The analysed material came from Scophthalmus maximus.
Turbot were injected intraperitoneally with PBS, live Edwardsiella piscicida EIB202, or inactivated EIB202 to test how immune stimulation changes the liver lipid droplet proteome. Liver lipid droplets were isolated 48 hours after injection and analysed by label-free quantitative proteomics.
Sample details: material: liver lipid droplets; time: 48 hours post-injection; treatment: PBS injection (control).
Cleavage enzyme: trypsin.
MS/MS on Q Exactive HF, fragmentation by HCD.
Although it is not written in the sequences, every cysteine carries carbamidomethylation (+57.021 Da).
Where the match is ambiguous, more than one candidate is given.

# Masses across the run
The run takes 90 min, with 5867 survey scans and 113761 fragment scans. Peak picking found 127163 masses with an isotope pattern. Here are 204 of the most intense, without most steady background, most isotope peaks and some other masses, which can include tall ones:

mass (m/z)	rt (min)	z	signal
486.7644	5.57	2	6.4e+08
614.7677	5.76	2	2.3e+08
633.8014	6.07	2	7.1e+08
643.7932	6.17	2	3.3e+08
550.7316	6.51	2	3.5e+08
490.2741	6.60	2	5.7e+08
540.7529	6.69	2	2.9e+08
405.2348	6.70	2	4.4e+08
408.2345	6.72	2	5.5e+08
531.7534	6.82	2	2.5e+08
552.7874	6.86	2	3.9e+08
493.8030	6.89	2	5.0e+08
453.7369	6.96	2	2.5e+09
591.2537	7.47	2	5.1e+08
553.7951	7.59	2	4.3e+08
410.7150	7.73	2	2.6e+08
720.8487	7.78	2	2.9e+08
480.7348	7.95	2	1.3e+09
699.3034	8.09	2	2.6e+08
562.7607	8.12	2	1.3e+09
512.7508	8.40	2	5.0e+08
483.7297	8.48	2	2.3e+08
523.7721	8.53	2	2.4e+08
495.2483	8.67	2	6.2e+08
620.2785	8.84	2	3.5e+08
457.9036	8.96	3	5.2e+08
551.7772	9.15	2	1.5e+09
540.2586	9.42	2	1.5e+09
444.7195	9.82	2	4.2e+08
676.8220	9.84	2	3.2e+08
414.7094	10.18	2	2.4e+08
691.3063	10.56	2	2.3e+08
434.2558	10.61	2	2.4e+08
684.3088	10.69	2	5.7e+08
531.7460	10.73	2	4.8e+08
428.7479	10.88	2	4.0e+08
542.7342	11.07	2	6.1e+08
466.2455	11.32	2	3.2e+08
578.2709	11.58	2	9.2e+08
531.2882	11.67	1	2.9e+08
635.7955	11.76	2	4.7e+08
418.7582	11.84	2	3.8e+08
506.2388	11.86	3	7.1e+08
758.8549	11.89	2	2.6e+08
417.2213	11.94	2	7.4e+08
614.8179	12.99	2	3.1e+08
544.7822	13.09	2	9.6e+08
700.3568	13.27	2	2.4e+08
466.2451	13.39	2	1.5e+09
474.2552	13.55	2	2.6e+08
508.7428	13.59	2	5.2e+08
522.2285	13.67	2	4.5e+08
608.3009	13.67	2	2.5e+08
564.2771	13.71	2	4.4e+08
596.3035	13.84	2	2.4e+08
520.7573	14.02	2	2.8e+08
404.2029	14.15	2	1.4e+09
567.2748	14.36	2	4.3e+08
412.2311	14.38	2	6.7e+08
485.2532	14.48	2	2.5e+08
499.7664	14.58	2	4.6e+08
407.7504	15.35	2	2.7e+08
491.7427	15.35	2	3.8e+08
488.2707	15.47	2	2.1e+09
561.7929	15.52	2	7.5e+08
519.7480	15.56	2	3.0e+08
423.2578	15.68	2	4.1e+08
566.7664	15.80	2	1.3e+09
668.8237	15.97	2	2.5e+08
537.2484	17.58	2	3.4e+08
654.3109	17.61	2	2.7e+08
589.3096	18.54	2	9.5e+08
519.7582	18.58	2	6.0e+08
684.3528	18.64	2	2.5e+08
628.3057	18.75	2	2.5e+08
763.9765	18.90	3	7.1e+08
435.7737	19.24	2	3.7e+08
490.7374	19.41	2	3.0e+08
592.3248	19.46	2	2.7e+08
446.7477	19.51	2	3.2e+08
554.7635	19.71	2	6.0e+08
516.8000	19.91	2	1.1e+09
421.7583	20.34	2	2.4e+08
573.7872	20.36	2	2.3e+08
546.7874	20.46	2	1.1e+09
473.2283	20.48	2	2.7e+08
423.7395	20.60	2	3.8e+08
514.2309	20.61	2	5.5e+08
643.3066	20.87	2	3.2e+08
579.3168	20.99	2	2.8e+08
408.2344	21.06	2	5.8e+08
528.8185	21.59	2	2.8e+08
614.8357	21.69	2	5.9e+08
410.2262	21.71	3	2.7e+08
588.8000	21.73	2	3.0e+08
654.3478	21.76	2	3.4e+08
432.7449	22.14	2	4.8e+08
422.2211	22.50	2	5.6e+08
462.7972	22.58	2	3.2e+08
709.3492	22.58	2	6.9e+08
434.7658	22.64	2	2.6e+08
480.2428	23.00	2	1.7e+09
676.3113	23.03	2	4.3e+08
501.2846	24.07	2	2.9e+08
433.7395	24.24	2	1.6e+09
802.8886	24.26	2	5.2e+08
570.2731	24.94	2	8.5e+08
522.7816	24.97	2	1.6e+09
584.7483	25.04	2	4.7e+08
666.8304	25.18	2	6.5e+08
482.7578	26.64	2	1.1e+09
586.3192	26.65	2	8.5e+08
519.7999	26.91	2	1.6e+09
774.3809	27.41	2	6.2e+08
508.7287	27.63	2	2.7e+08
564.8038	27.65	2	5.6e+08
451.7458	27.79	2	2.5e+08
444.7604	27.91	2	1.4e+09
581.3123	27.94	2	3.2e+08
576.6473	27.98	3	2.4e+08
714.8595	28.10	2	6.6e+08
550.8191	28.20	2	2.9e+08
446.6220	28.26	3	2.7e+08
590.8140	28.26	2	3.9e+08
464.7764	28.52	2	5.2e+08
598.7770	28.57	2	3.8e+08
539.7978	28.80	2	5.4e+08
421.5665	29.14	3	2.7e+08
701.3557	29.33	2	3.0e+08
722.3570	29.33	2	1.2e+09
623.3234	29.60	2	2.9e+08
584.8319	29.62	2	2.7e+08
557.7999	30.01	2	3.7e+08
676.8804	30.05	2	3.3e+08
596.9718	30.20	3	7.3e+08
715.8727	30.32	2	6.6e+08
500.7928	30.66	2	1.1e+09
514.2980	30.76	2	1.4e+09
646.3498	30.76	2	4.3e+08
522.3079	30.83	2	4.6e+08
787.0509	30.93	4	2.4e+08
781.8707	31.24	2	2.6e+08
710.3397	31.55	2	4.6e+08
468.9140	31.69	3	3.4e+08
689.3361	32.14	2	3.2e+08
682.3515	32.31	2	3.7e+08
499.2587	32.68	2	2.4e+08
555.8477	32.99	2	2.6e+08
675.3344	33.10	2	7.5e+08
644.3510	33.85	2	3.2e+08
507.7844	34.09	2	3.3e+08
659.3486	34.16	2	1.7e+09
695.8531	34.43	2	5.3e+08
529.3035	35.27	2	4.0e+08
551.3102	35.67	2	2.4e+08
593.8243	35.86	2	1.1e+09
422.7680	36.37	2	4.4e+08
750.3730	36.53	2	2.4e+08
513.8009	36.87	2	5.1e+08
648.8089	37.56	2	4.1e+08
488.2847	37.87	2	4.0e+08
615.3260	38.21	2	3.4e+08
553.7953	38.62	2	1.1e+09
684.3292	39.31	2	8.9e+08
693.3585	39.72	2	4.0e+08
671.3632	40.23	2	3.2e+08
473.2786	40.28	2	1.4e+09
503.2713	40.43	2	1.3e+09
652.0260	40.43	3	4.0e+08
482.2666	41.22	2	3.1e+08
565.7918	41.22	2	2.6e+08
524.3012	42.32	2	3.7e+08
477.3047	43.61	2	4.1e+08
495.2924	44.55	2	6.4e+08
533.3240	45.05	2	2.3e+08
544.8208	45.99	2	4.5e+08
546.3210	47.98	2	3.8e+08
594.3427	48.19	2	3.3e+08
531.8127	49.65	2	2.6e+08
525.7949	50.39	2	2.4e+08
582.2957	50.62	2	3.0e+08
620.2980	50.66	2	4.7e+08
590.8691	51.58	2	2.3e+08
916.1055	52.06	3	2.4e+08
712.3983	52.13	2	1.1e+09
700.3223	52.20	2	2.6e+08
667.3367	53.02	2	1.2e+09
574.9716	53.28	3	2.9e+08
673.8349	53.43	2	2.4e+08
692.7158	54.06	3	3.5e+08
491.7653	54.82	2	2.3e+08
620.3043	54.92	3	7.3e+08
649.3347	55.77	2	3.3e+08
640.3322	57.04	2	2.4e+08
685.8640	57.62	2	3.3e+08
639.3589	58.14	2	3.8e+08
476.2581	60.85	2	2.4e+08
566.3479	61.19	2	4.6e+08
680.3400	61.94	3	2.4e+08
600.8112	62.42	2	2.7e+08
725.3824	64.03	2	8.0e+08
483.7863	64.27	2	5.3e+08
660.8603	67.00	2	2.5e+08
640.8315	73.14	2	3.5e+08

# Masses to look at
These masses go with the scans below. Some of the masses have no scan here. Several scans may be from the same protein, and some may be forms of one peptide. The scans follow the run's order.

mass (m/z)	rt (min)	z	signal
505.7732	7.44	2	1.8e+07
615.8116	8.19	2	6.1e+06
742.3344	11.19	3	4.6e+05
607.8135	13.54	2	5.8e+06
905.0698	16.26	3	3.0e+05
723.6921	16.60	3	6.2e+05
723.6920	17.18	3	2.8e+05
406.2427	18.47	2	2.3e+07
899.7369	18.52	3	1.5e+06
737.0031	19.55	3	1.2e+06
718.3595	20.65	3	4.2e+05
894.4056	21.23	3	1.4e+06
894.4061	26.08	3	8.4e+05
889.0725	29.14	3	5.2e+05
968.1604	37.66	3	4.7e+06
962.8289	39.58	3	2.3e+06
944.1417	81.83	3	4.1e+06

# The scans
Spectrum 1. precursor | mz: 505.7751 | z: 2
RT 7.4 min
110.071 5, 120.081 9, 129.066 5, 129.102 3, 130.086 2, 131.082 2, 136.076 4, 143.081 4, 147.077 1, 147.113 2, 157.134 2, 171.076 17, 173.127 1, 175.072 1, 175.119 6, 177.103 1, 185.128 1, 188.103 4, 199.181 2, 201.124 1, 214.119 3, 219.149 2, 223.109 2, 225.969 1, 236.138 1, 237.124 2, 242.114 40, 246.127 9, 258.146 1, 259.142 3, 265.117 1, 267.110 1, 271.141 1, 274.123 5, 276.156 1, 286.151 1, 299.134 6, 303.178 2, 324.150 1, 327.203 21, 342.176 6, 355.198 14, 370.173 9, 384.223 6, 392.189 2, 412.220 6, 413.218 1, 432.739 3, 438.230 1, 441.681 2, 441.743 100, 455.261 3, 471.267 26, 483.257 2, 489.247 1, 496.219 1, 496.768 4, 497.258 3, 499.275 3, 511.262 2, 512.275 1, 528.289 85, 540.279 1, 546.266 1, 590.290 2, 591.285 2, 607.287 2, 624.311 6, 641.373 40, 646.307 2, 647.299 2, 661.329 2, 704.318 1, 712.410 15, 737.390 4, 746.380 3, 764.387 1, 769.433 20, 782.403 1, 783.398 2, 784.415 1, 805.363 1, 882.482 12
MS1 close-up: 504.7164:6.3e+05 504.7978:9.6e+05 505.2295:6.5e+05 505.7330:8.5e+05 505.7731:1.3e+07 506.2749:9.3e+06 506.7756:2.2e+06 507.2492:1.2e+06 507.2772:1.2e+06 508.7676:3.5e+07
ID: GAP(ox)GAIGPAGAR
Assignment confidence: high
Not ruled out: none
Peak labels:
y1: 175.119
y3: 303.178
y5: 471.267
y6: 528.289
y7: 641.373
y8: 712.410
y9: 769.433
y10: 882.482
y10²⁺: 441.743
b2: 129.066
b3: 242.114
b4: 299.134
b5: 370.173
b6: 483.257
b7: 540.279
y3-NH3: 286.151
y6-NH3: 511.262
a3: 214.119
a4: 271.141
a5: 342.176
a6: 455.261
p-H2O²⁺: 496.768
p-NH3²⁺: 497.258
internal P(ox)G-CO: 143.081
internal AI-CO: 157.134
internal P(ox)G: 171.076
internal AI: 185.128
internal P(ox)GAI: 355.198
internal P(ox)GAIG: 412.220

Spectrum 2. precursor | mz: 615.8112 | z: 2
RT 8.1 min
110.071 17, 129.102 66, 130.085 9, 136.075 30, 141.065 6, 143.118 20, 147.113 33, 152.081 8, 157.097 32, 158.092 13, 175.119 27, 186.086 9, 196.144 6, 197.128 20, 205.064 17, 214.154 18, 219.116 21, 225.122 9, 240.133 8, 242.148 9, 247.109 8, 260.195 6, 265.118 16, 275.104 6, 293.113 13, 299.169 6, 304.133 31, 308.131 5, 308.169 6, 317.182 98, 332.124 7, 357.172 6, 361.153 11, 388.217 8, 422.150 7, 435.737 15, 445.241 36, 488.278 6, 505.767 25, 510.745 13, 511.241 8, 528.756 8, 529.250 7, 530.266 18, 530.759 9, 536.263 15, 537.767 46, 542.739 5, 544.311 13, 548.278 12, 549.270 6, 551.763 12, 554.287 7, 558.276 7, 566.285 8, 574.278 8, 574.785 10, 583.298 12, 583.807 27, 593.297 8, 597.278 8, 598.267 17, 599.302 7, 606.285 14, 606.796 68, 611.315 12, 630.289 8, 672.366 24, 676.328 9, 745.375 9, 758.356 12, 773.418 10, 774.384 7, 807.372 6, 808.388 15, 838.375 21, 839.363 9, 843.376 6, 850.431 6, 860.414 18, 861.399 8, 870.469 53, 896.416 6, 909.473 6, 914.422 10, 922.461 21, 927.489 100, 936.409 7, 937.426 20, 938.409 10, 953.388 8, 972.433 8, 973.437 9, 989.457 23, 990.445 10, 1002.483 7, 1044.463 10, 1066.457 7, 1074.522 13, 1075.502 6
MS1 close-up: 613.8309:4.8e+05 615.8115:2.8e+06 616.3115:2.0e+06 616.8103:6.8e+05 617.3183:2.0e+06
ID: GVM(ox)GPTGAVGAP(ox)GK
Assignment confidence: moderate
Not ruled out: none
Peak labels:
y1: 147.113
y3: 317.182
y4: 388.217
y5: 445.241
y6: 544.311
y8: 672.366
y9: 773.418
y10: 870.469
y10²⁺: 435.737
y11: 927.489
y12: 1074.522
y12²⁺: 537.767
b2: 157.097
b3: 304.133
b4: 361.153
y1-NH3: 130.085
y3-H2O: 299.169
y11-H2O: 909.473
y12-CH4SO²⁺: 505.767
y12-H2O²⁺: 528.756
y12-NH3²⁺: 529.250
b3-CH4SO: 240.133
b7-H2O: 598.267
a2: 129.102
internal M(ox)G: 205.064
internal VM(ox)-CO: 219.116
internal VM(ox): 247.109

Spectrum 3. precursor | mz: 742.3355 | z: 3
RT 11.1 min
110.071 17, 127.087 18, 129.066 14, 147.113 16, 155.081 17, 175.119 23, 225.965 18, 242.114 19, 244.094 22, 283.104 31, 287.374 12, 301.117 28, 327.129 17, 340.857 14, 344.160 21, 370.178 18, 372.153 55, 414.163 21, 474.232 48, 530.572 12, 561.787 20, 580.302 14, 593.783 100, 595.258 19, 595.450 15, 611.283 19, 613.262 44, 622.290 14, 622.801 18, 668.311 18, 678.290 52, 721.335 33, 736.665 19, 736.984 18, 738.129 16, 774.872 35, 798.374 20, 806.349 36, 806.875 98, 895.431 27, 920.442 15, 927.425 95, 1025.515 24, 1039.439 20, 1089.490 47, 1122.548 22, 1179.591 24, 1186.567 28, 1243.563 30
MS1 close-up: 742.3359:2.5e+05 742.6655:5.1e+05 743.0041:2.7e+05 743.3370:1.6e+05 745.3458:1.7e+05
ID: GDAGAP(ox)GAP(ox)GAQGPP(ox)GLQGM(ox)P(ox)GER
Assignment confidence: low
Not ruled out: none
Peak labels:
y1: 175.119
y4: 474.232
y6: 678.290
y7: 806.349
y10: 1089.490
y11: 1186.567
y11²⁺: 593.783
y12: 1243.563
y12²⁺: 622.290
y16²⁺: 806.875
y19²⁺: 927.425
b3: 244.094
b4: 301.117
b5: 372.153
b8: 613.262
b13: 1039.439
y3-NH3: 344.160
y16-CH4SO²⁺: 774.872
y16-NH3²⁺: 798.374
y19-CH4SO²⁺: 895.431
b4-H2O: 283.104
b8-H2O: 595.258
p-NH3³⁺: 736.665
internal GP-CO: 127.087
internal AG: 129.066
internal GP: 155.081
internal GAP(ox): 242.114

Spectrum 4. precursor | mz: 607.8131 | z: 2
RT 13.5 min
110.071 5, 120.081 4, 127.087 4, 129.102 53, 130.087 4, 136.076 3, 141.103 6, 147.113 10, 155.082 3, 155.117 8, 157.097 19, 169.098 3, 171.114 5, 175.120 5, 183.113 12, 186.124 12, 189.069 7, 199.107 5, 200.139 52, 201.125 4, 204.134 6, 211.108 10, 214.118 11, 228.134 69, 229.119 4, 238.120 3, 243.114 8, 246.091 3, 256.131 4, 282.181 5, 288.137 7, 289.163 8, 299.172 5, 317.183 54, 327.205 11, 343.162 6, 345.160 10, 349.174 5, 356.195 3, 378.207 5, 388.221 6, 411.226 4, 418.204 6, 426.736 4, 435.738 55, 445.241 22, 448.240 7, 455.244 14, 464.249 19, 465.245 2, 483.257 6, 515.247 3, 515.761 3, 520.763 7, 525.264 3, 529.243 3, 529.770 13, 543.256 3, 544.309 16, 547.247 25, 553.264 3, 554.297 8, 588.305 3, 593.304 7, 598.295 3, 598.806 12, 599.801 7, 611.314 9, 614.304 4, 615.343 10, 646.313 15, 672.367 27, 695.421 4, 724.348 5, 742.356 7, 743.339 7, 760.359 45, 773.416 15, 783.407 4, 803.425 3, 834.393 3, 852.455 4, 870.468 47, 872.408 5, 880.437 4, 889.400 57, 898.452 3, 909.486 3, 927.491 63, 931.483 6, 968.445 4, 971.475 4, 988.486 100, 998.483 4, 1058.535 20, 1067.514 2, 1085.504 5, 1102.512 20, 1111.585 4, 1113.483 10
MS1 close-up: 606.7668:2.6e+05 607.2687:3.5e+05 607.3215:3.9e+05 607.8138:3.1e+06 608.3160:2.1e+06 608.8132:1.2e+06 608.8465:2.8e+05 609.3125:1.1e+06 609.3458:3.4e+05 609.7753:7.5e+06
ID: GVMGPTGAVGAP(ox)GK
Assignment confidence: high
Not ruled out: none
Peak labels:
y1: 147.113
y2: 204.134
y3: 317.183
y4: 388.221
y5: 445.241
y6: 544.309
y7: 615.343
y8: 672.367
y9: 773.416
y10: 870.468
y10²⁺: 435.738
y11: 927.491
y11²⁺: 464.249
y12: 1058.535
y12²⁺: 529.770
b2: 157.097
b3: 288.137
b4: 345.160
b6: 543.256
b11: 898.452
y1-NH3: 130.087
y2-H2O: 186.124
y3-H2O: 299.172
y9-H2O²⁺: 378.207
y10-H2O: 852.455
y10-H2O²⁺: 426.736
y11-H2O: 909.486
y11-H2O²⁺: 455.244
y12-H2O²⁺: 520.763
b11-H2O: 880.437
a2: 129.102
p-H2O²⁺: 598.806
internal GP-CO: 127.087
internal GP: 155.082
internal AV: 171.114
internal MG: 189.069
internal PT: 199.107
internal GAV: 228.134
internal GPT-H2O: 238.120
internal GPT: 256.131
internal PTGAVG: 483.257

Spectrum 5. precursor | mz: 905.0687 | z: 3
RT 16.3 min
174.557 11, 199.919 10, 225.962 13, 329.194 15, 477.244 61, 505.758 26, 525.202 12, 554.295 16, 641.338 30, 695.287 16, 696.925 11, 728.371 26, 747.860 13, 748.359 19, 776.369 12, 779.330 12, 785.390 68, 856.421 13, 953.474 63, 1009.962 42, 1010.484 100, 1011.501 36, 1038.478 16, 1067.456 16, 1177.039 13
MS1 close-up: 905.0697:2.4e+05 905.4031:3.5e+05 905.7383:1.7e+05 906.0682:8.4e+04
ID: GFTGM(ox)QGP(ox)P(ox)GPSGPSGDQGPAGSSGPAGPR
Assignment confidence: very low
Not ruled out: GFTGM(ox)QGPP(ox)GP(ox)SGPSGDQGPAGSSGPAGPR (very low)
Peak labels, taking the likeliest candidate:
y3: 329.194
y6: 554.295
y7: 641.338
y8: 728.371
y9: 785.390
y10: 856.421
y11: 953.474
y11²⁺: 477.244
y12: 1010.484
y12²⁺: 505.758
y17²⁺: 747.860
y18²⁺: 776.369
y23²⁺: 1009.962
y24²⁺: 1038.478
b7: 695.287
y17²⁺ isotope: 748.359

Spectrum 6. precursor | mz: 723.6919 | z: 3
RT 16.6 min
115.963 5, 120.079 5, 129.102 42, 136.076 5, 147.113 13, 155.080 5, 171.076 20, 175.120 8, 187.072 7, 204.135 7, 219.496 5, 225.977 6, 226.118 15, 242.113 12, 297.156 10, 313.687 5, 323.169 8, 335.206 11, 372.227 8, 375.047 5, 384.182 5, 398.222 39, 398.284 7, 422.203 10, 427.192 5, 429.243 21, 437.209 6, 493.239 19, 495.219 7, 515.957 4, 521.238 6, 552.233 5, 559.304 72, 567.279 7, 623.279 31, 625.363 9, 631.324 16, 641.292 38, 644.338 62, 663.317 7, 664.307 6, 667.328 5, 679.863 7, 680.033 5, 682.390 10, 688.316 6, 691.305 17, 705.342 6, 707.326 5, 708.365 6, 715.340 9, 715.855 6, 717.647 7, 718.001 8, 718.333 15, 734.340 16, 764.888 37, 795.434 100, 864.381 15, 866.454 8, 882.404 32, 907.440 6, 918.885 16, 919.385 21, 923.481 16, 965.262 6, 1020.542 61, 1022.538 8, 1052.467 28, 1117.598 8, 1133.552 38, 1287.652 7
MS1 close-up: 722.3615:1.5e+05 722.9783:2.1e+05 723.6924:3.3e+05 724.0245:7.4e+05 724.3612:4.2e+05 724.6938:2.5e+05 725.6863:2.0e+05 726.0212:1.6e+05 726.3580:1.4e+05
ID: GETGPAGAP(ox)GAP(ox)GPPGAP(ox)GPVGPAGK
Assignment confidence: moderate
Not ruled out: none
Peak labels:
y1: 147.113
y2: 204.135
y4: 372.227
y5: 429.243
y7: 625.363
y8: 682.390
y9: 795.434
y9²⁺: 398.222
y11: 923.481
y12: 1020.542
y13: 1117.598
y13²⁺: 559.304
y15: 1287.652
y15²⁺: 644.338
y16²⁺: 679.863
y17²⁺: 708.365
y18²⁺: 764.888
b2: 187.072
b8: 641.292
b11: 882.404
b13: 1052.467
y1-H2O: 129.102
b6-H2O: 495.219
b7-H2O: 552.233
b8-H2O: 623.279
b11-H2O: 864.381
p-NH3³⁺: 718.001
internal GP: 155.080
internal P(ox)G: 171.076
internal GPA: 226.118
internal GAP(ox): 242.113
internal PAGA: 297.156
internal PPGA: 323.169
internal P(ox)GPPG: 422.203
internal P(ox)GPPGA: 493.239
p-NH3³⁺ isotope: 718.333

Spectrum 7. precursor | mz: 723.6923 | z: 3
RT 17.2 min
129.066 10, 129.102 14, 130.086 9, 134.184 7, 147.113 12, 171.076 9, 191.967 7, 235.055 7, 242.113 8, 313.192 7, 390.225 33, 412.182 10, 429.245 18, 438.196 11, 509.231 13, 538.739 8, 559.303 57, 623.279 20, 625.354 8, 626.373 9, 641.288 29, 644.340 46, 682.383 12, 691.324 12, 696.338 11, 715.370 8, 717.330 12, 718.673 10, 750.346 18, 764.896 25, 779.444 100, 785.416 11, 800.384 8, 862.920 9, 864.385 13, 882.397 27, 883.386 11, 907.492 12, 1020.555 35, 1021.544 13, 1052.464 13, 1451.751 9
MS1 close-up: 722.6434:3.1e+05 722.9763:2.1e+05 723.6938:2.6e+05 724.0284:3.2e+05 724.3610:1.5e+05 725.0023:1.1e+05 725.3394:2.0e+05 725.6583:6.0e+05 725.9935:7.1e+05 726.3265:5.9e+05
ID: GETGPAGAP(ox)GAP(ox)GPP(ox)GAPGPVGPAGK
Assignment confidence: low
Not ruled out: none
Peak labels:
y1: 147.113
y5: 429.245
y7²⁺: 313.192
y8: 682.383
y9: 779.444
y9²⁺: 390.225
y11: 907.492
y12: 1020.555
y13²⁺: 559.303
y15²⁺: 644.340
y18²⁺: 764.896
b8: 641.288
b11: 882.397
b13: 1052.464
y1-H2O: 129.102
y1-NH3: 130.086
b8-H2O: 623.279
b11-H2O: 864.385
internal AG: 129.066
internal P(ox)G: 171.076
internal GAP(ox): 242.113
internal P(ox)GAP(ox)G: 412.182
internal P(ox)GPP(ox)G: 438.196

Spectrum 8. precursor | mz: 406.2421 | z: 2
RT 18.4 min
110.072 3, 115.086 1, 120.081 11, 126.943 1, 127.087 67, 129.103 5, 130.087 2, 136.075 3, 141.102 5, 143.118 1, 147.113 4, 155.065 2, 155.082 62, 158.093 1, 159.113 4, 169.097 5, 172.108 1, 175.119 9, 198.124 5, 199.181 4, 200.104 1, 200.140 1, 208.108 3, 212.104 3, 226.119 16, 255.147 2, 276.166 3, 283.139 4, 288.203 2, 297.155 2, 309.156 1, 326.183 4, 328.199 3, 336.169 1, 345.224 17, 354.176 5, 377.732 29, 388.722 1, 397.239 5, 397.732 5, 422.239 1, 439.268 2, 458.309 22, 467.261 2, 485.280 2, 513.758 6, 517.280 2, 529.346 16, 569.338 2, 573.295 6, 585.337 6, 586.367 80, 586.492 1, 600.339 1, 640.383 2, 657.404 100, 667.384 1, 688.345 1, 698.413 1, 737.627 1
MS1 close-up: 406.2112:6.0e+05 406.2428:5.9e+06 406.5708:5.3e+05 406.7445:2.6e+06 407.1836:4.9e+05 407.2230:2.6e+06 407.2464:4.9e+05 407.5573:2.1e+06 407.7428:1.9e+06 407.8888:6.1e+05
ID: GPAGALGLR
Assignment confidence: very high
Not ruled out: none
Peak labels:
y1: 175.119
y2: 288.203
y3: 345.224
y4: 458.309
y5: 529.346
y6: 586.367
y7: 657.404
y8²⁺: 377.732
b2: 155.082
b3: 226.119
b4: 283.139
b5: 354.176
b6: 467.261
y1-NH3: 158.093
y3-NH3: 328.199
y6-NH3: 569.338
y7-NH3: 640.383
b3-H2O: 208.108
b5-H2O: 336.169
a2: 127.087
a3: 198.124
a4: 255.147
a5: 326.183
a6: 439.268
p-H2O²⁺: 397.239
p-NH3²⁺: 397.732
internal PA-CO: 141.102
internal PA: 169.097
internal AGA: 200.104
internal PAGA: 297.155

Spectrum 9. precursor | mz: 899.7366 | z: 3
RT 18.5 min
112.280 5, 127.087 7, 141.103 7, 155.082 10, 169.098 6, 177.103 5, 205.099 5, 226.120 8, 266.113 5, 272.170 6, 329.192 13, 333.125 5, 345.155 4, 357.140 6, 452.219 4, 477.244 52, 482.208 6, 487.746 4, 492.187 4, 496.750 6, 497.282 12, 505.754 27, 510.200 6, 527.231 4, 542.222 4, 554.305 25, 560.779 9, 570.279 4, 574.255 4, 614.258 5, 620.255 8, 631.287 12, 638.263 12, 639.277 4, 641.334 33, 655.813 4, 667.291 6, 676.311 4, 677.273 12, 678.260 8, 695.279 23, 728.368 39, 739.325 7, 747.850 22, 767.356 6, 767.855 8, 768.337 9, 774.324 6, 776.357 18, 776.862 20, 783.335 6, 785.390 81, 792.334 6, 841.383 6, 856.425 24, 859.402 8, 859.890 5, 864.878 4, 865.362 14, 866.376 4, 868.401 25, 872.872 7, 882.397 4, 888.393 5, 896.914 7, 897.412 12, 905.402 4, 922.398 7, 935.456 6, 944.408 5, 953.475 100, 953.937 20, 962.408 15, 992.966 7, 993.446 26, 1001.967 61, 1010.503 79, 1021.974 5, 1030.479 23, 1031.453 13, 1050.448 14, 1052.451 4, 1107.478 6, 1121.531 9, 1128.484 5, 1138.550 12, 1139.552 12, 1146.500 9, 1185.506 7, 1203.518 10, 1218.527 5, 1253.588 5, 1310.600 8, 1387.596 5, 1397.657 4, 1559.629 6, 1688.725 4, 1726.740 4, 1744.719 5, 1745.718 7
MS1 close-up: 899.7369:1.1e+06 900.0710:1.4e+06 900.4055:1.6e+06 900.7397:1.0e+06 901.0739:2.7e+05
ID: GFTGM(ox)QGPP(ox)GPSGPSGDQGPAGSSGPAGPR
Assignment confidence: high
Not ruled out: none
Peak labels:
y2: 272.170
y3: 329.192
y5: 497.282
y6: 554.305
y7: 641.334
y8: 728.368
y9: 785.390
y10: 856.425
y11: 953.475
y11²⁺: 477.244
y12: 1010.503
y12²⁺: 505.754
y13: 1138.550
y14: 1253.588
y15: 1310.600
y15²⁺: 655.813
y16: 1397.657
y17²⁺: 747.850
y18²⁺: 776.357
y20²⁺: 868.401
y21²⁺: 896.914
y23²⁺: 1001.967
y24²⁺: 1030.479
b2: 205.099
b5: 510.200
b6: 638.263
b7: 695.279
b8: 792.334
b10: 962.408
b12: 1146.500
b13: 1203.518
b15: 1387.596
b17: 1559.629
b19: 1744.719
y11-H2O: 935.456
y12-H2O²⁺: 496.750
y13-NH3: 1121.531
y13-H2O²⁺: 560.779
y17-NH3²⁺: 739.325
y18-H2O²⁺: 767.356
y18-NH3²⁺: 767.855
y20-H2O²⁺: 859.402
y20-NH3²⁺: 859.890
y21-NH3²⁺: 888.393
y23-H2O²⁺: 992.966
y23-NH3²⁺: 993.446
y24-NH3²⁺: 1021.974
b4-H2O: 345.155
b5-H2O: 492.187
b6-H2O: 620.255
b7-CH4SO: 631.287
b7-H2O: 677.273
b7-NH3: 678.260
b8-H2O: 774.324
b9-CH4SO: 841.383
b10-H2O: 944.408
b12-H2O: 1128.484
b13-H2O: 1185.506
b19-H2O: 1726.740
a2: 177.103
a5: 482.208
a7: 667.291
internal GP-CO: 127.087
internal PA-CO: 141.103
internal GP: 155.082
internal PA: 169.098
internal GPA: 226.120
internal GM(ox)Q: 333.125
internal PSGD: 357.140
internal PSGDQG: 542.222
y18²⁺ isotope: 776.862
y21²⁺ isotope: 897.412
y13 isotope: 1139.552
b19 isotope: 1745.718

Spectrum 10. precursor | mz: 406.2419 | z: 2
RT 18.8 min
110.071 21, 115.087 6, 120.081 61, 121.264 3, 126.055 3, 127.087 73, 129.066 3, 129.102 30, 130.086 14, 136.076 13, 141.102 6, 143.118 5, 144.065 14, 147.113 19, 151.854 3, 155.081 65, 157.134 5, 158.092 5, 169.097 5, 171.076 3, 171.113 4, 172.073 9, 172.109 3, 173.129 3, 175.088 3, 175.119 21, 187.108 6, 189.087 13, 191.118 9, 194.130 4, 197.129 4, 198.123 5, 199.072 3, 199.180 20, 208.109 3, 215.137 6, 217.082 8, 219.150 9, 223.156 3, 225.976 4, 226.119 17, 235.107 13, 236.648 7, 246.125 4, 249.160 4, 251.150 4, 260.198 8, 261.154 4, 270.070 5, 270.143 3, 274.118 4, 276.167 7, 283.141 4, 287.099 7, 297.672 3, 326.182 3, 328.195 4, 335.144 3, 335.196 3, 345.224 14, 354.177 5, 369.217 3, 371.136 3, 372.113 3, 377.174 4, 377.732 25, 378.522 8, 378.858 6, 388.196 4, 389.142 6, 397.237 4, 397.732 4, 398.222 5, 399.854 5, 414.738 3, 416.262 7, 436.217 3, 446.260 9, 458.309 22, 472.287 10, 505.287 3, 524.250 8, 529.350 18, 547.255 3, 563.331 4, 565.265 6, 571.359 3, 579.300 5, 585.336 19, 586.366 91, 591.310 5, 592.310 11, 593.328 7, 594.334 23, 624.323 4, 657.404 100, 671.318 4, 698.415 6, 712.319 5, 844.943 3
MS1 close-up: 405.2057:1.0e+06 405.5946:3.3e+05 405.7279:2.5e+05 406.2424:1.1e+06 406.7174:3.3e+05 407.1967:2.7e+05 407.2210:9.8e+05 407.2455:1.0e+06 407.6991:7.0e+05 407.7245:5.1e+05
Same precursor as scan 8 and at about the same time. The peaks in common include that scan's b5, y1, y3, y4, y5, y6, y7 and y8²⁺.
ID: GPAGALGLR
Assignment confidence: very high
Not ruled out: none
Peak labels:
y1: 175.119
y3: 345.224
y4: 458.309
y5: 529.350
y6: 586.366
y7: 657.404
y8²⁺: 377.732
b2: 155.081
b3: 226.119
b4: 283.141
b5: 354.177
y1-NH3: 158.092
y3-NH3: 328.195
y8-NH3²⁺: 369.217
b3-H2O: 208.109
a2: 127.087
a3: 198.123
a5: 326.182
p-H2O²⁺: 397.237
p-NH3²⁺: 397.732
internal AG: 129.066
internal PA-CO: 141.102
internal LG-CO: 143.118
internal PA: 169.097
internal LG: 171.113

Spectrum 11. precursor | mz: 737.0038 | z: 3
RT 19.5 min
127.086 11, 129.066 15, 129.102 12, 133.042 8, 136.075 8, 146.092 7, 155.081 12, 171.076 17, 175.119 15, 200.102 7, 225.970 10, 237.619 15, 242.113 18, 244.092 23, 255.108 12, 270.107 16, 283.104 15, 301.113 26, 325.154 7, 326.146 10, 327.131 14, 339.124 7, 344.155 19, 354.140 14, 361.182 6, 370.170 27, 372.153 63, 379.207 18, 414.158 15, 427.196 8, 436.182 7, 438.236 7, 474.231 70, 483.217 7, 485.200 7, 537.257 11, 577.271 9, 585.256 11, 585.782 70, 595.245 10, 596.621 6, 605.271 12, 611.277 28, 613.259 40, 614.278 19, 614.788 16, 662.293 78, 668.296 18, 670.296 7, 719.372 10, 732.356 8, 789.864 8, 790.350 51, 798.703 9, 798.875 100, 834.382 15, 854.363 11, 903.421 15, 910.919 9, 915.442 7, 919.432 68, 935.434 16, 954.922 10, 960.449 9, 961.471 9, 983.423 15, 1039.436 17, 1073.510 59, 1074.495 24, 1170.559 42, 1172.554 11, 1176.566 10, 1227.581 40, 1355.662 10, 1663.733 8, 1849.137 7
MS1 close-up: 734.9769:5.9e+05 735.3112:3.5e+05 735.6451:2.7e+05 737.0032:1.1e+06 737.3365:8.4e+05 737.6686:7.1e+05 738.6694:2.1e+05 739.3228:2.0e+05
ID: GDAGAP(ox)GAP(ox)GAQGPP(ox)GLQGMP(ox)GER
Assignment confidence: moderate
Not ruled out: none
Peak labels:
y1: 175.119
y3: 361.182
y4: 474.231
y4²⁺: 237.619
y5: 605.271
y6: 662.293
y7: 790.350
y9: 960.449
y10: 1073.510
y10²⁺: 537.257
y11: 1170.559
y11²⁺: 585.782
y12: 1227.581
y16²⁺: 798.875
y17²⁺: 834.382
y19²⁺: 919.432
b3: 244.092
b4: 301.113
b5: 372.153
b6: 485.200
b8: 613.259
b11: 854.363
b13: 1039.436
y3-NH3: 344.155
y11-NH3²⁺: 577.271
y16-H2O²⁺: 789.864
y19-NH3²⁺: 910.919
b4-H2O: 283.104
b5-H2O: 354.140
b8-H2O: 595.245
internal GP-CO: 127.086
internal AG: 129.066
internal GP: 155.081
internal P(ox)G: 171.076
internal AQ: 200.102
internal GAP(ox): 242.113
internal GPP(ox)G: 325.154
internal P(ox)GAQ: 370.170
internal P(ox)GAQG: 427.196
internal P(ox)GAP(ox)GA: 483.217

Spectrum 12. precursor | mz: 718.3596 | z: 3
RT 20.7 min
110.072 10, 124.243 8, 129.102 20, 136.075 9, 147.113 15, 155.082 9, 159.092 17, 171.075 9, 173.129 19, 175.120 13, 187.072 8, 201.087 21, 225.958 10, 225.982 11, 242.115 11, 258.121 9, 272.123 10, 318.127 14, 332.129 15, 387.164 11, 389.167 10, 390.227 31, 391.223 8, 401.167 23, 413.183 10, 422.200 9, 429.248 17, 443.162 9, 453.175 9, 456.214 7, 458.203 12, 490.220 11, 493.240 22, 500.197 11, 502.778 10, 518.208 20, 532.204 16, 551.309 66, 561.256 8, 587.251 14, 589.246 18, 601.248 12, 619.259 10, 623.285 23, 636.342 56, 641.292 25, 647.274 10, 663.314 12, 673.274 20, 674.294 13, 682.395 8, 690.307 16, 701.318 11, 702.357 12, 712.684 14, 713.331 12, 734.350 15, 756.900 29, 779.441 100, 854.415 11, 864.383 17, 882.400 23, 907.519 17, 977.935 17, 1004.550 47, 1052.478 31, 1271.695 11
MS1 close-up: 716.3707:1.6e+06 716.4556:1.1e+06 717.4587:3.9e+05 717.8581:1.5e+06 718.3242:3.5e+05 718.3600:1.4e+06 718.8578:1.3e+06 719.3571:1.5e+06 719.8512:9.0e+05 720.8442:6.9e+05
ID: GETGPAGAP(ox)GAP(ox)GPPGAPGPVGPAGK
Assignment confidence: low
Not ruled out: none
Peak labels:
y1: 147.113
y5: 429.248
y8: 682.395
y9: 779.441
y9²⁺: 390.227
y11: 907.519
y12: 1004.550
y12²⁺: 502.778
y13²⁺: 551.309
y15: 1271.695
y15²⁺: 636.342
y18²⁺: 756.900
b2: 187.072
b8: 641.292
b11: 882.400
b13: 1052.478
y1-H2O: 129.102
b8-H2O: 623.285
b11-H2O: 864.383
p-NH3³⁺: 712.684
internal GP: 155.082
internal P(ox)G: 171.075
internal GAP(ox): 242.115
internal P(ox)GPPGA: 493.240

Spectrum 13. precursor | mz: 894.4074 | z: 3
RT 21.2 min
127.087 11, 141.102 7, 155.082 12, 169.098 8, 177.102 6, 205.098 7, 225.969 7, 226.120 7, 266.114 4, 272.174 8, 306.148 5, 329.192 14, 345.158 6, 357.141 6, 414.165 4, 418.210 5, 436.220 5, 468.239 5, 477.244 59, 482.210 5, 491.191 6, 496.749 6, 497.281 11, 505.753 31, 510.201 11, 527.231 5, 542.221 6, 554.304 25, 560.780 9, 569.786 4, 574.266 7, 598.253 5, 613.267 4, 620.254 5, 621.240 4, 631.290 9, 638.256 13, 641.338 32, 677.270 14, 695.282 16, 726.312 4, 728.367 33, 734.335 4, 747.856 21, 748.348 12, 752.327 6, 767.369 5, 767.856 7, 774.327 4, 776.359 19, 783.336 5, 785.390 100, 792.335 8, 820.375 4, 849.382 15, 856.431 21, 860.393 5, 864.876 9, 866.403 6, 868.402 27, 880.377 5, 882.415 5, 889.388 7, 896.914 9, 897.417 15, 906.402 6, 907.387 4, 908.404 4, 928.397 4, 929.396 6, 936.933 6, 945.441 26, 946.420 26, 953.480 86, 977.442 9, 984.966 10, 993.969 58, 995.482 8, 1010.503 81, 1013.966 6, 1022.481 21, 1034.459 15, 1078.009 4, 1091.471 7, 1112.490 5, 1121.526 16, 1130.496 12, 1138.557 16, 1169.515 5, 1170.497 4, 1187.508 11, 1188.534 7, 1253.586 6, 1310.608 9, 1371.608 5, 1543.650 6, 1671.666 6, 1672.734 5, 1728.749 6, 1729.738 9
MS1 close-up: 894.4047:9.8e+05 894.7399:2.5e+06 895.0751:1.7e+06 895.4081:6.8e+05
Compared with scan 9, this peptide measures about 15.99 Da lighter. The peaks in common include that scan's y12²⁺, y13, y14, y15, y17²⁺, y18²⁺, y20²⁺ and y21²⁺. Shifted by that mass: scan 9's b10 to 946.420, b12 to 1130.496, b13 to 1187.508, b15 to 1371.608, b17 to 1543.650.
ID: GFTGM(ox)QGPPGPSGPSGDQGPAGSSGPAGPR
Assignment confidence: very high
Not ruled out: none
Peak labels:
y2: 272.174
y3: 329.192
y5: 497.281
y6: 554.304
y7: 641.338
y8: 728.367
y9: 785.390
y10: 856.431
y11: 953.480
y11²⁺: 477.244
y12: 1010.503
y12²⁺: 505.753
y13: 1138.557
y13²⁺: 569.786
y14: 1253.586
y15: 1310.608
y17²⁺: 747.856
y18²⁺: 776.359
y20²⁺: 868.402
y21²⁺: 896.914
y22²⁺: 945.441
y23²⁺: 993.969
y24²⁺: 1022.481
y27²⁺: 1188.534
b2: 205.098
b3: 306.148
b5: 510.201
b6: 638.256
b7: 695.282
b8: 792.335
b9: 889.388
b10: 946.420
b12: 1130.496
b13: 1187.508
b15: 1371.608
b17: 1543.650
b19: 1728.749
y9-H2O: 767.369
y11-H2O²⁺: 468.239
y12-H2O²⁺: 496.749
y13-NH3: 1121.526
y13-H2O²⁺: 560.780
y18-NH3²⁺: 767.856
y22-NH3²⁺: 936.933
y23-H2O²⁺: 984.966
y24-NH3²⁺: 1013.966
y25-NH3²⁺: 1078.009
b4-H2O: 345.158
b6-CH4SO: 574.266
b6-H2O: 620.254
b6-NH3: 621.240
b7-H2O: 677.270
b8-H2O: 774.327
b10-CH4SO: 882.415
b10-H2O: 928.397
b10-NH3: 929.396
b12-H2O: 1112.490
b13-H2O: 1169.515
b13-NH3: 1170.497
a2: 177.102
a5: 482.210
internal GP-CO: 127.087
internal PA-CO: 141.102
internal GP: 155.082
internal PA: 169.098
internal GPA: 226.120
internal PSGD: 357.141
internal PPGPS: 436.220
internal PSGDQG: 542.221
y21²⁺ isotope: 897.417
b19 isotope: 1729.738

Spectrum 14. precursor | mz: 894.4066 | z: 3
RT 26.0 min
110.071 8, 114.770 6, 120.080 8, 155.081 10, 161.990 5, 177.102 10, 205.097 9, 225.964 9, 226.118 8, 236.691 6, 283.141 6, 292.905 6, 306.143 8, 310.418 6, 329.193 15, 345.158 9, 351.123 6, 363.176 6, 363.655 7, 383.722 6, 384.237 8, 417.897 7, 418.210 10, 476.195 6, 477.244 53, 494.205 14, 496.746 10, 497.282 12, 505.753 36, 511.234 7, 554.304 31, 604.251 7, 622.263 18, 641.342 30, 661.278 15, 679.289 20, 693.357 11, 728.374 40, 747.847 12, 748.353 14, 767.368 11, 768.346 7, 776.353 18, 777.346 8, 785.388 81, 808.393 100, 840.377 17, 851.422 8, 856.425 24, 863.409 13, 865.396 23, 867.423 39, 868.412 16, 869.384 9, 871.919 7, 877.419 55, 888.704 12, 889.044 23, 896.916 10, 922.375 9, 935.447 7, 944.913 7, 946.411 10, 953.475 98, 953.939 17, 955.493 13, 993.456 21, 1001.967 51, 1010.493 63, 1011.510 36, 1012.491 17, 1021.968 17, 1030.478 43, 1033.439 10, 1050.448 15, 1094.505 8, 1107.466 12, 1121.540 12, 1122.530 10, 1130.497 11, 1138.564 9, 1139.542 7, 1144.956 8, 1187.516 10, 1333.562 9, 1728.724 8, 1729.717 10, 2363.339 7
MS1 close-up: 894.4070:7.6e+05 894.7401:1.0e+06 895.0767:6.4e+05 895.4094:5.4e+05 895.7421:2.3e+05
The same precursor as scan 13, but 5 min later. A modification may sit on another residue here, which would move the fragments between the two sites. Recurring here: scan 13's y11, y11²⁺, y12, y12²⁺, y13, y17²⁺, y20²⁺ and y21²⁺.
ID: GFTGMQGPP(ox)GPSGPSGDQGPAGSSGPAGPR
Assignment confidence: high
Not ruled out: GFTGMQGP(ox)PGPSGPSGDQGPAGSSGPAGPR (very low)
Peak labels, taking the likeliest candidate:
y3: 329.193
y5: 497.282
y6: 554.304
y7: 641.342
y8: 728.374
y9: 785.388
y10: 856.425
y11: 953.475
y11²⁺: 477.244
y12: 1010.493
y12²⁺: 505.753
y13: 1138.564
y17²⁺: 747.847
y20²⁺: 868.412
y21²⁺: 896.916
y23²⁺: 1001.967
y24²⁺: 1030.478
y25²⁺: 1094.505
b2: 205.097
b3: 306.143
b5: 494.205
b6: 622.263
b7: 679.289
b8: 776.353
b10: 946.411
b12: 1130.497
b13: 1187.516
b19: 1728.724
y9-H2O: 767.368
y12-H2O²⁺: 496.746
y13-NH3: 1121.540
y22-NH3²⁺: 944.913
y24-NH3²⁺: 1021.968
b4-H2O: 345.158
b5-H2O: 476.195
b6-H2O: 604.251
b7-H2O: 661.278
a2: 177.102
internal GP: 155.081
internal GPA: 226.118
internal QGP: 283.141
immonium F: 120.080
y17²⁺ isotope: 748.353
b19 isotope: 1729.717

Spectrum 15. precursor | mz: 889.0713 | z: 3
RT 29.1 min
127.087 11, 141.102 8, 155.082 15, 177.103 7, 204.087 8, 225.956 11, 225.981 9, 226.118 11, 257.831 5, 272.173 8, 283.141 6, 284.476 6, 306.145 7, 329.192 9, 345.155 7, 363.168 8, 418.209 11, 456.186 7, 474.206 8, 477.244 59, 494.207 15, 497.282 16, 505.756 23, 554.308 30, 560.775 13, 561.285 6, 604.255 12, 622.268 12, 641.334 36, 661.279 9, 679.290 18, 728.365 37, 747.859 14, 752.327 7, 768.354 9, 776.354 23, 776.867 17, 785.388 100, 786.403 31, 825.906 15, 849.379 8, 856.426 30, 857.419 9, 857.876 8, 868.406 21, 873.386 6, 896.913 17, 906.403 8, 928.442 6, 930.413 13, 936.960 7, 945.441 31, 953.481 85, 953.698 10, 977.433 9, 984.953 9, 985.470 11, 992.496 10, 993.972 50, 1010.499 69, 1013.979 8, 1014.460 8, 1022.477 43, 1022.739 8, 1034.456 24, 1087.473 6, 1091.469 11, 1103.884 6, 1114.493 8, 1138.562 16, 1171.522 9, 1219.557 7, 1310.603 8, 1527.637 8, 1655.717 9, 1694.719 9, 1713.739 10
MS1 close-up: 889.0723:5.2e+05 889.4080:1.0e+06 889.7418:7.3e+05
Compared with scan 14, the neutral mass is about 16.01 Da lighter. Recurring here: that scan's y11, y11²⁺, y12, y12²⁺, y13, y17²⁺, y20²⁺ and y21²⁺. Shifted by that mass, divided by the ion's charge: scan 14's b10 to 930.413, b12 to 1114.493, b13 to 1171.522, y23²⁺ to 993.972, y24²⁺ to 1022.477.
ID: GFTGMQGPPGPSGPSGDQGPAGSSGPAGPR
Assignment confidence: very high
Not ruled out: none
Peak labels:
y2: 272.173
y3: 329.192
y5: 497.282
y6: 554.308
y7: 641.334
y8: 728.365
y9: 785.388
y10: 856.426
y11: 953.481
y11²⁺: 477.244
y12: 1010.499
y12²⁺: 505.756
y13: 1138.562
y15: 1310.603
y17²⁺: 747.859
y20²⁺: 868.406
y21²⁺: 896.913
y22²⁺: 945.441
y23²⁺: 993.972
y24²⁺: 1022.477
b3: 306.145
b4: 363.168
b5: 494.207
b6: 622.268
b7: 679.290
b8: 776.354
b9: 873.386
b10: 930.413
b12: 1114.493
b13: 1171.522
b17: 1527.637
b18: 1655.717
y9-NH3: 768.354
y12-H2O: 992.496
y13-H2O²⁺: 560.775
y23-H2O²⁺: 984.953
y23-NH3²⁺: 985.470
y24-NH3²⁺: 1013.979
b4-H2O: 345.155
b6-H2O: 604.255
b7-H2O: 661.279
b19-H2O: 1694.719
a2: 177.103
internal GP-CO: 127.087
internal GP: 155.082
internal GPA: 226.118
internal QGP: 283.141

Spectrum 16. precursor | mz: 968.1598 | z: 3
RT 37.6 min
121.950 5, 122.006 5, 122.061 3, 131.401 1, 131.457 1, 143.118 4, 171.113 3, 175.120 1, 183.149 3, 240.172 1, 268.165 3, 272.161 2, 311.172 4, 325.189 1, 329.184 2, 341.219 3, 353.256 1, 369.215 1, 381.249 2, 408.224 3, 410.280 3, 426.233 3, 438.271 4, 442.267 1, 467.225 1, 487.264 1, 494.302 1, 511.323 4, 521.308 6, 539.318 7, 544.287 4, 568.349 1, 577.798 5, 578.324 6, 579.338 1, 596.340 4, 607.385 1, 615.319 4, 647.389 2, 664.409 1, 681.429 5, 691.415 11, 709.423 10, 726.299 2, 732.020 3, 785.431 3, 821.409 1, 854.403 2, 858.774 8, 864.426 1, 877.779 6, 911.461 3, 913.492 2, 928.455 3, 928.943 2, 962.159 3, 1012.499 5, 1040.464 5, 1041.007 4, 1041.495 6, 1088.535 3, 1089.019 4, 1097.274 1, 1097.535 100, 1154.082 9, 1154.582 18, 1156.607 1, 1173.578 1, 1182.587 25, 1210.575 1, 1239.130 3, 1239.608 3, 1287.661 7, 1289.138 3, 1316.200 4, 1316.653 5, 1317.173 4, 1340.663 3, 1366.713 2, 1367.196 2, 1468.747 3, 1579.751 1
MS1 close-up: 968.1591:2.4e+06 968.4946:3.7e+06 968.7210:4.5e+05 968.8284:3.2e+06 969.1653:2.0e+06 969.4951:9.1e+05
ID: GLTGPIGLP(ox)GPAGASGDKGEP(ox)GAQGIAGPSGAR
Assignment confidence: moderate
Not ruled out: none
Peak labels:
y1: 175.120
y5: 487.264
y6: 544.287
y7: 615.319
y9: 785.431
y10: 913.492
y13: 1154.582
y13²⁺: 577.798
y15: 1340.663
y16: 1468.747
y19²⁺: 864.426
y21²⁺: 928.455
y23²⁺: 1012.499
y24²⁺: 1041.007
y25²⁺: 1097.535
y26²⁺: 1154.082
y27²⁺: 1182.587
y28²⁺: 1239.130
y29²⁺: 1287.661
y30³⁺: 877.779
y31²⁺: 1366.713
y31³⁺: 911.461
b2: 171.113
b3: 272.161
b4: 329.184
b5: 426.233
b6: 539.318
b7: 596.340
b8: 709.423
y25-H2O²⁺: 1088.535
y25-NH3²⁺: 1089.019
y27-H2O²⁺: 1173.578
b4-H2O: 311.172
b5-H2O: 408.224
b6-H2O: 521.308
b7-H2O: 578.324
b8-H2O: 691.415
a2: 143.118
a6: 511.323
a7: 568.349
a8: 681.429
p-H2O³⁺: 962.159
internal GPI: 268.165
internal GPIG: 325.189
internal LTGP: 369.215
internal PIGL: 381.249
internal P(ox)GPAGA: 467.225
internal PIGLP(ox): 494.302

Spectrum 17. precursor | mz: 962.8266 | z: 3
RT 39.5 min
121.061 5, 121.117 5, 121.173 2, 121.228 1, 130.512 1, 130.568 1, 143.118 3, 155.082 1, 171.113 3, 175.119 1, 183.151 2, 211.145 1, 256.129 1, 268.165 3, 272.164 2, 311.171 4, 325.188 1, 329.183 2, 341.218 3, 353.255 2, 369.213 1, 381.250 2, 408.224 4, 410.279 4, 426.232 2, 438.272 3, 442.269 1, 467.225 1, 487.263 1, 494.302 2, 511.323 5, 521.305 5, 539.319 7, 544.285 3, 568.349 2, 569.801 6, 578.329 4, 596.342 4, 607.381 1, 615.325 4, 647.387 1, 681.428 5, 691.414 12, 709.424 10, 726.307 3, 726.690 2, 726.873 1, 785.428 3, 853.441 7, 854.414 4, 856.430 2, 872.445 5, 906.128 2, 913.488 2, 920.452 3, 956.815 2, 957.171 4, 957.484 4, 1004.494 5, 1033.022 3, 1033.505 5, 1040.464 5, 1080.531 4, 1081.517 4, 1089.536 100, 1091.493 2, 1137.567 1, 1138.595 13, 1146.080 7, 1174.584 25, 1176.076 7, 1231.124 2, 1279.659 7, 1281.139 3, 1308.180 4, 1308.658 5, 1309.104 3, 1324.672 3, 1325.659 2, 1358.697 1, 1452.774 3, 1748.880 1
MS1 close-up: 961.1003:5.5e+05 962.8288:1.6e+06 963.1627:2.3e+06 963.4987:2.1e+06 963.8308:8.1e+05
ID: GLTGPIGLP(ox)GPAGASGDKGEPGAQGIAGPSGAR
Assignment confidence: high
Not ruled out: none
Peak labels:
y1: 175.119
y5: 487.263
y6: 544.285
y7: 615.325
y9: 785.428
y10: 913.488
y13: 1138.595
y13²⁺: 569.801
y15: 1324.672
y16: 1452.774
y16²⁺: 726.873
y19²⁺: 856.430
y21²⁺: 920.452
y23²⁺: 1004.494
y24²⁺: 1033.022
y25²⁺: 1089.536
y26²⁺: 1146.080
y27²⁺: 1174.584
y28²⁺: 1231.124
y29²⁺: 1279.659
y30²⁺: 1308.180
y30³⁺: 872.445
y31²⁺: 1358.697
y31³⁺: 906.128
b2: 171.113
b3: 272.164
b4: 329.183
b5: 426.232
b6: 539.319
b7: 596.342
b8: 709.424
b20: 1748.880
y25-H2O²⁺: 1080.531
y26-NH3²⁺: 1137.567
b4-H2O: 311.171
b5-H2O: 408.224
b6-H2O: 521.305
b7-H2O: 578.329
b8-H2O: 691.414
a2: 143.118
a6: 511.323
a7: 568.349
a8: 681.428
p-H2O³⁺: 956.815
p-NH3³⁺: 957.171
internal GP: 155.082
internal PI-CO: 183.151
internal PI: 211.145
internal TGP: 256.129
internal GPI: 268.165
internal GPIG: 325.188
internal LTGP: 369.213
internal PIGL: 381.250
internal P(ox)GPAGA: 467.225
internal PIGLP(ox): 494.302

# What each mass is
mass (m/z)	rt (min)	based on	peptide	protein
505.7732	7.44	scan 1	GAP(ox)GAIGPAGAR	col1a1a
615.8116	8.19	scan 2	GVM(ox)GPTGAVGAP(ox)GK (uncertain)	col1a1a, if the peptide is right
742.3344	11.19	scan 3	GDAGAP(ox)GAP(ox)GAQGPP(ox)GLQGM(ox)P(ox)GER (only a guess)	col1a1a, if the peptide is right
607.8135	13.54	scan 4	GVMGPTGAVGAP(ox)GK	col1a1a
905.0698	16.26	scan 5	GFTGM(ox)QGP(ox)P(ox)GPSGPSGDQGPAGSSGPAGPR (only a guess)	col1a1a, if the peptide is right
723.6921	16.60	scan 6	GETGPAGAP(ox)GAP(ox)GPPGAP(ox)GPVGPAGK (uncertain)	col1a1a, if the peptide is right
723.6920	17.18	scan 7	GETGPAGAP(ox)GAP(ox)GPP(ox)GAPGPVGPAGK (only a guess)	col1a1a, if the peptide is right
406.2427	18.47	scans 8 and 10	GPAGALGLR	col1a1a
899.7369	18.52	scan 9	GFTGM(ox)QGPP(ox)GPSGPSGDQGPAGSSGPAGPR	col1a1a
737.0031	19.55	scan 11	GDAGAP(ox)GAP(ox)GAQGPP(ox)GLQGMP(ox)GER (uncertain)	col1a1a, if the peptide is right
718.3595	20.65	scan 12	GETGPAGAP(ox)GAP(ox)GPPGAPGPVGPAGK (only a guess)	col1a1a, if the peptide is right
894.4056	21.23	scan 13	GFTGM(ox)QGPPGPSGPSGDQGPAGSSGPAGPR	col1a1a
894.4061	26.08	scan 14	GFTGMQGPP(ox)GPSGPSGDQGPAGSSGPAGPR (site uncertain)	col1a1a
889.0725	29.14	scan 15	GFTGMQGPPGPSGPSGDQGPAGSSGPAGPR	col1a1a
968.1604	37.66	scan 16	GLTGPIGLP(ox)GPAGASGDKGEP(ox)GAQGIAGPSGAR (uncertain)	col1a1a, if the peptide is right
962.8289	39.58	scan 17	GLTGPIGLP(ox)GPAGASGDKGEPGAQGIAGPSGAR	col1a1a
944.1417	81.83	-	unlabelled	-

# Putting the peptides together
- Scans 1, 4, 8, 9, 10, 13, 14, 15 and 17: 5 peptides of Collagen alpha-1(I) chain-like (col1a1a, A0A8D3B4X7). These scans cover residues 588-601, 675-686, 753-785, 1074-1082 and 1101-1130 of its 1452 residues. Scans 2, 3, 5, 6, 7, 11, 12 and 16 may belong here too.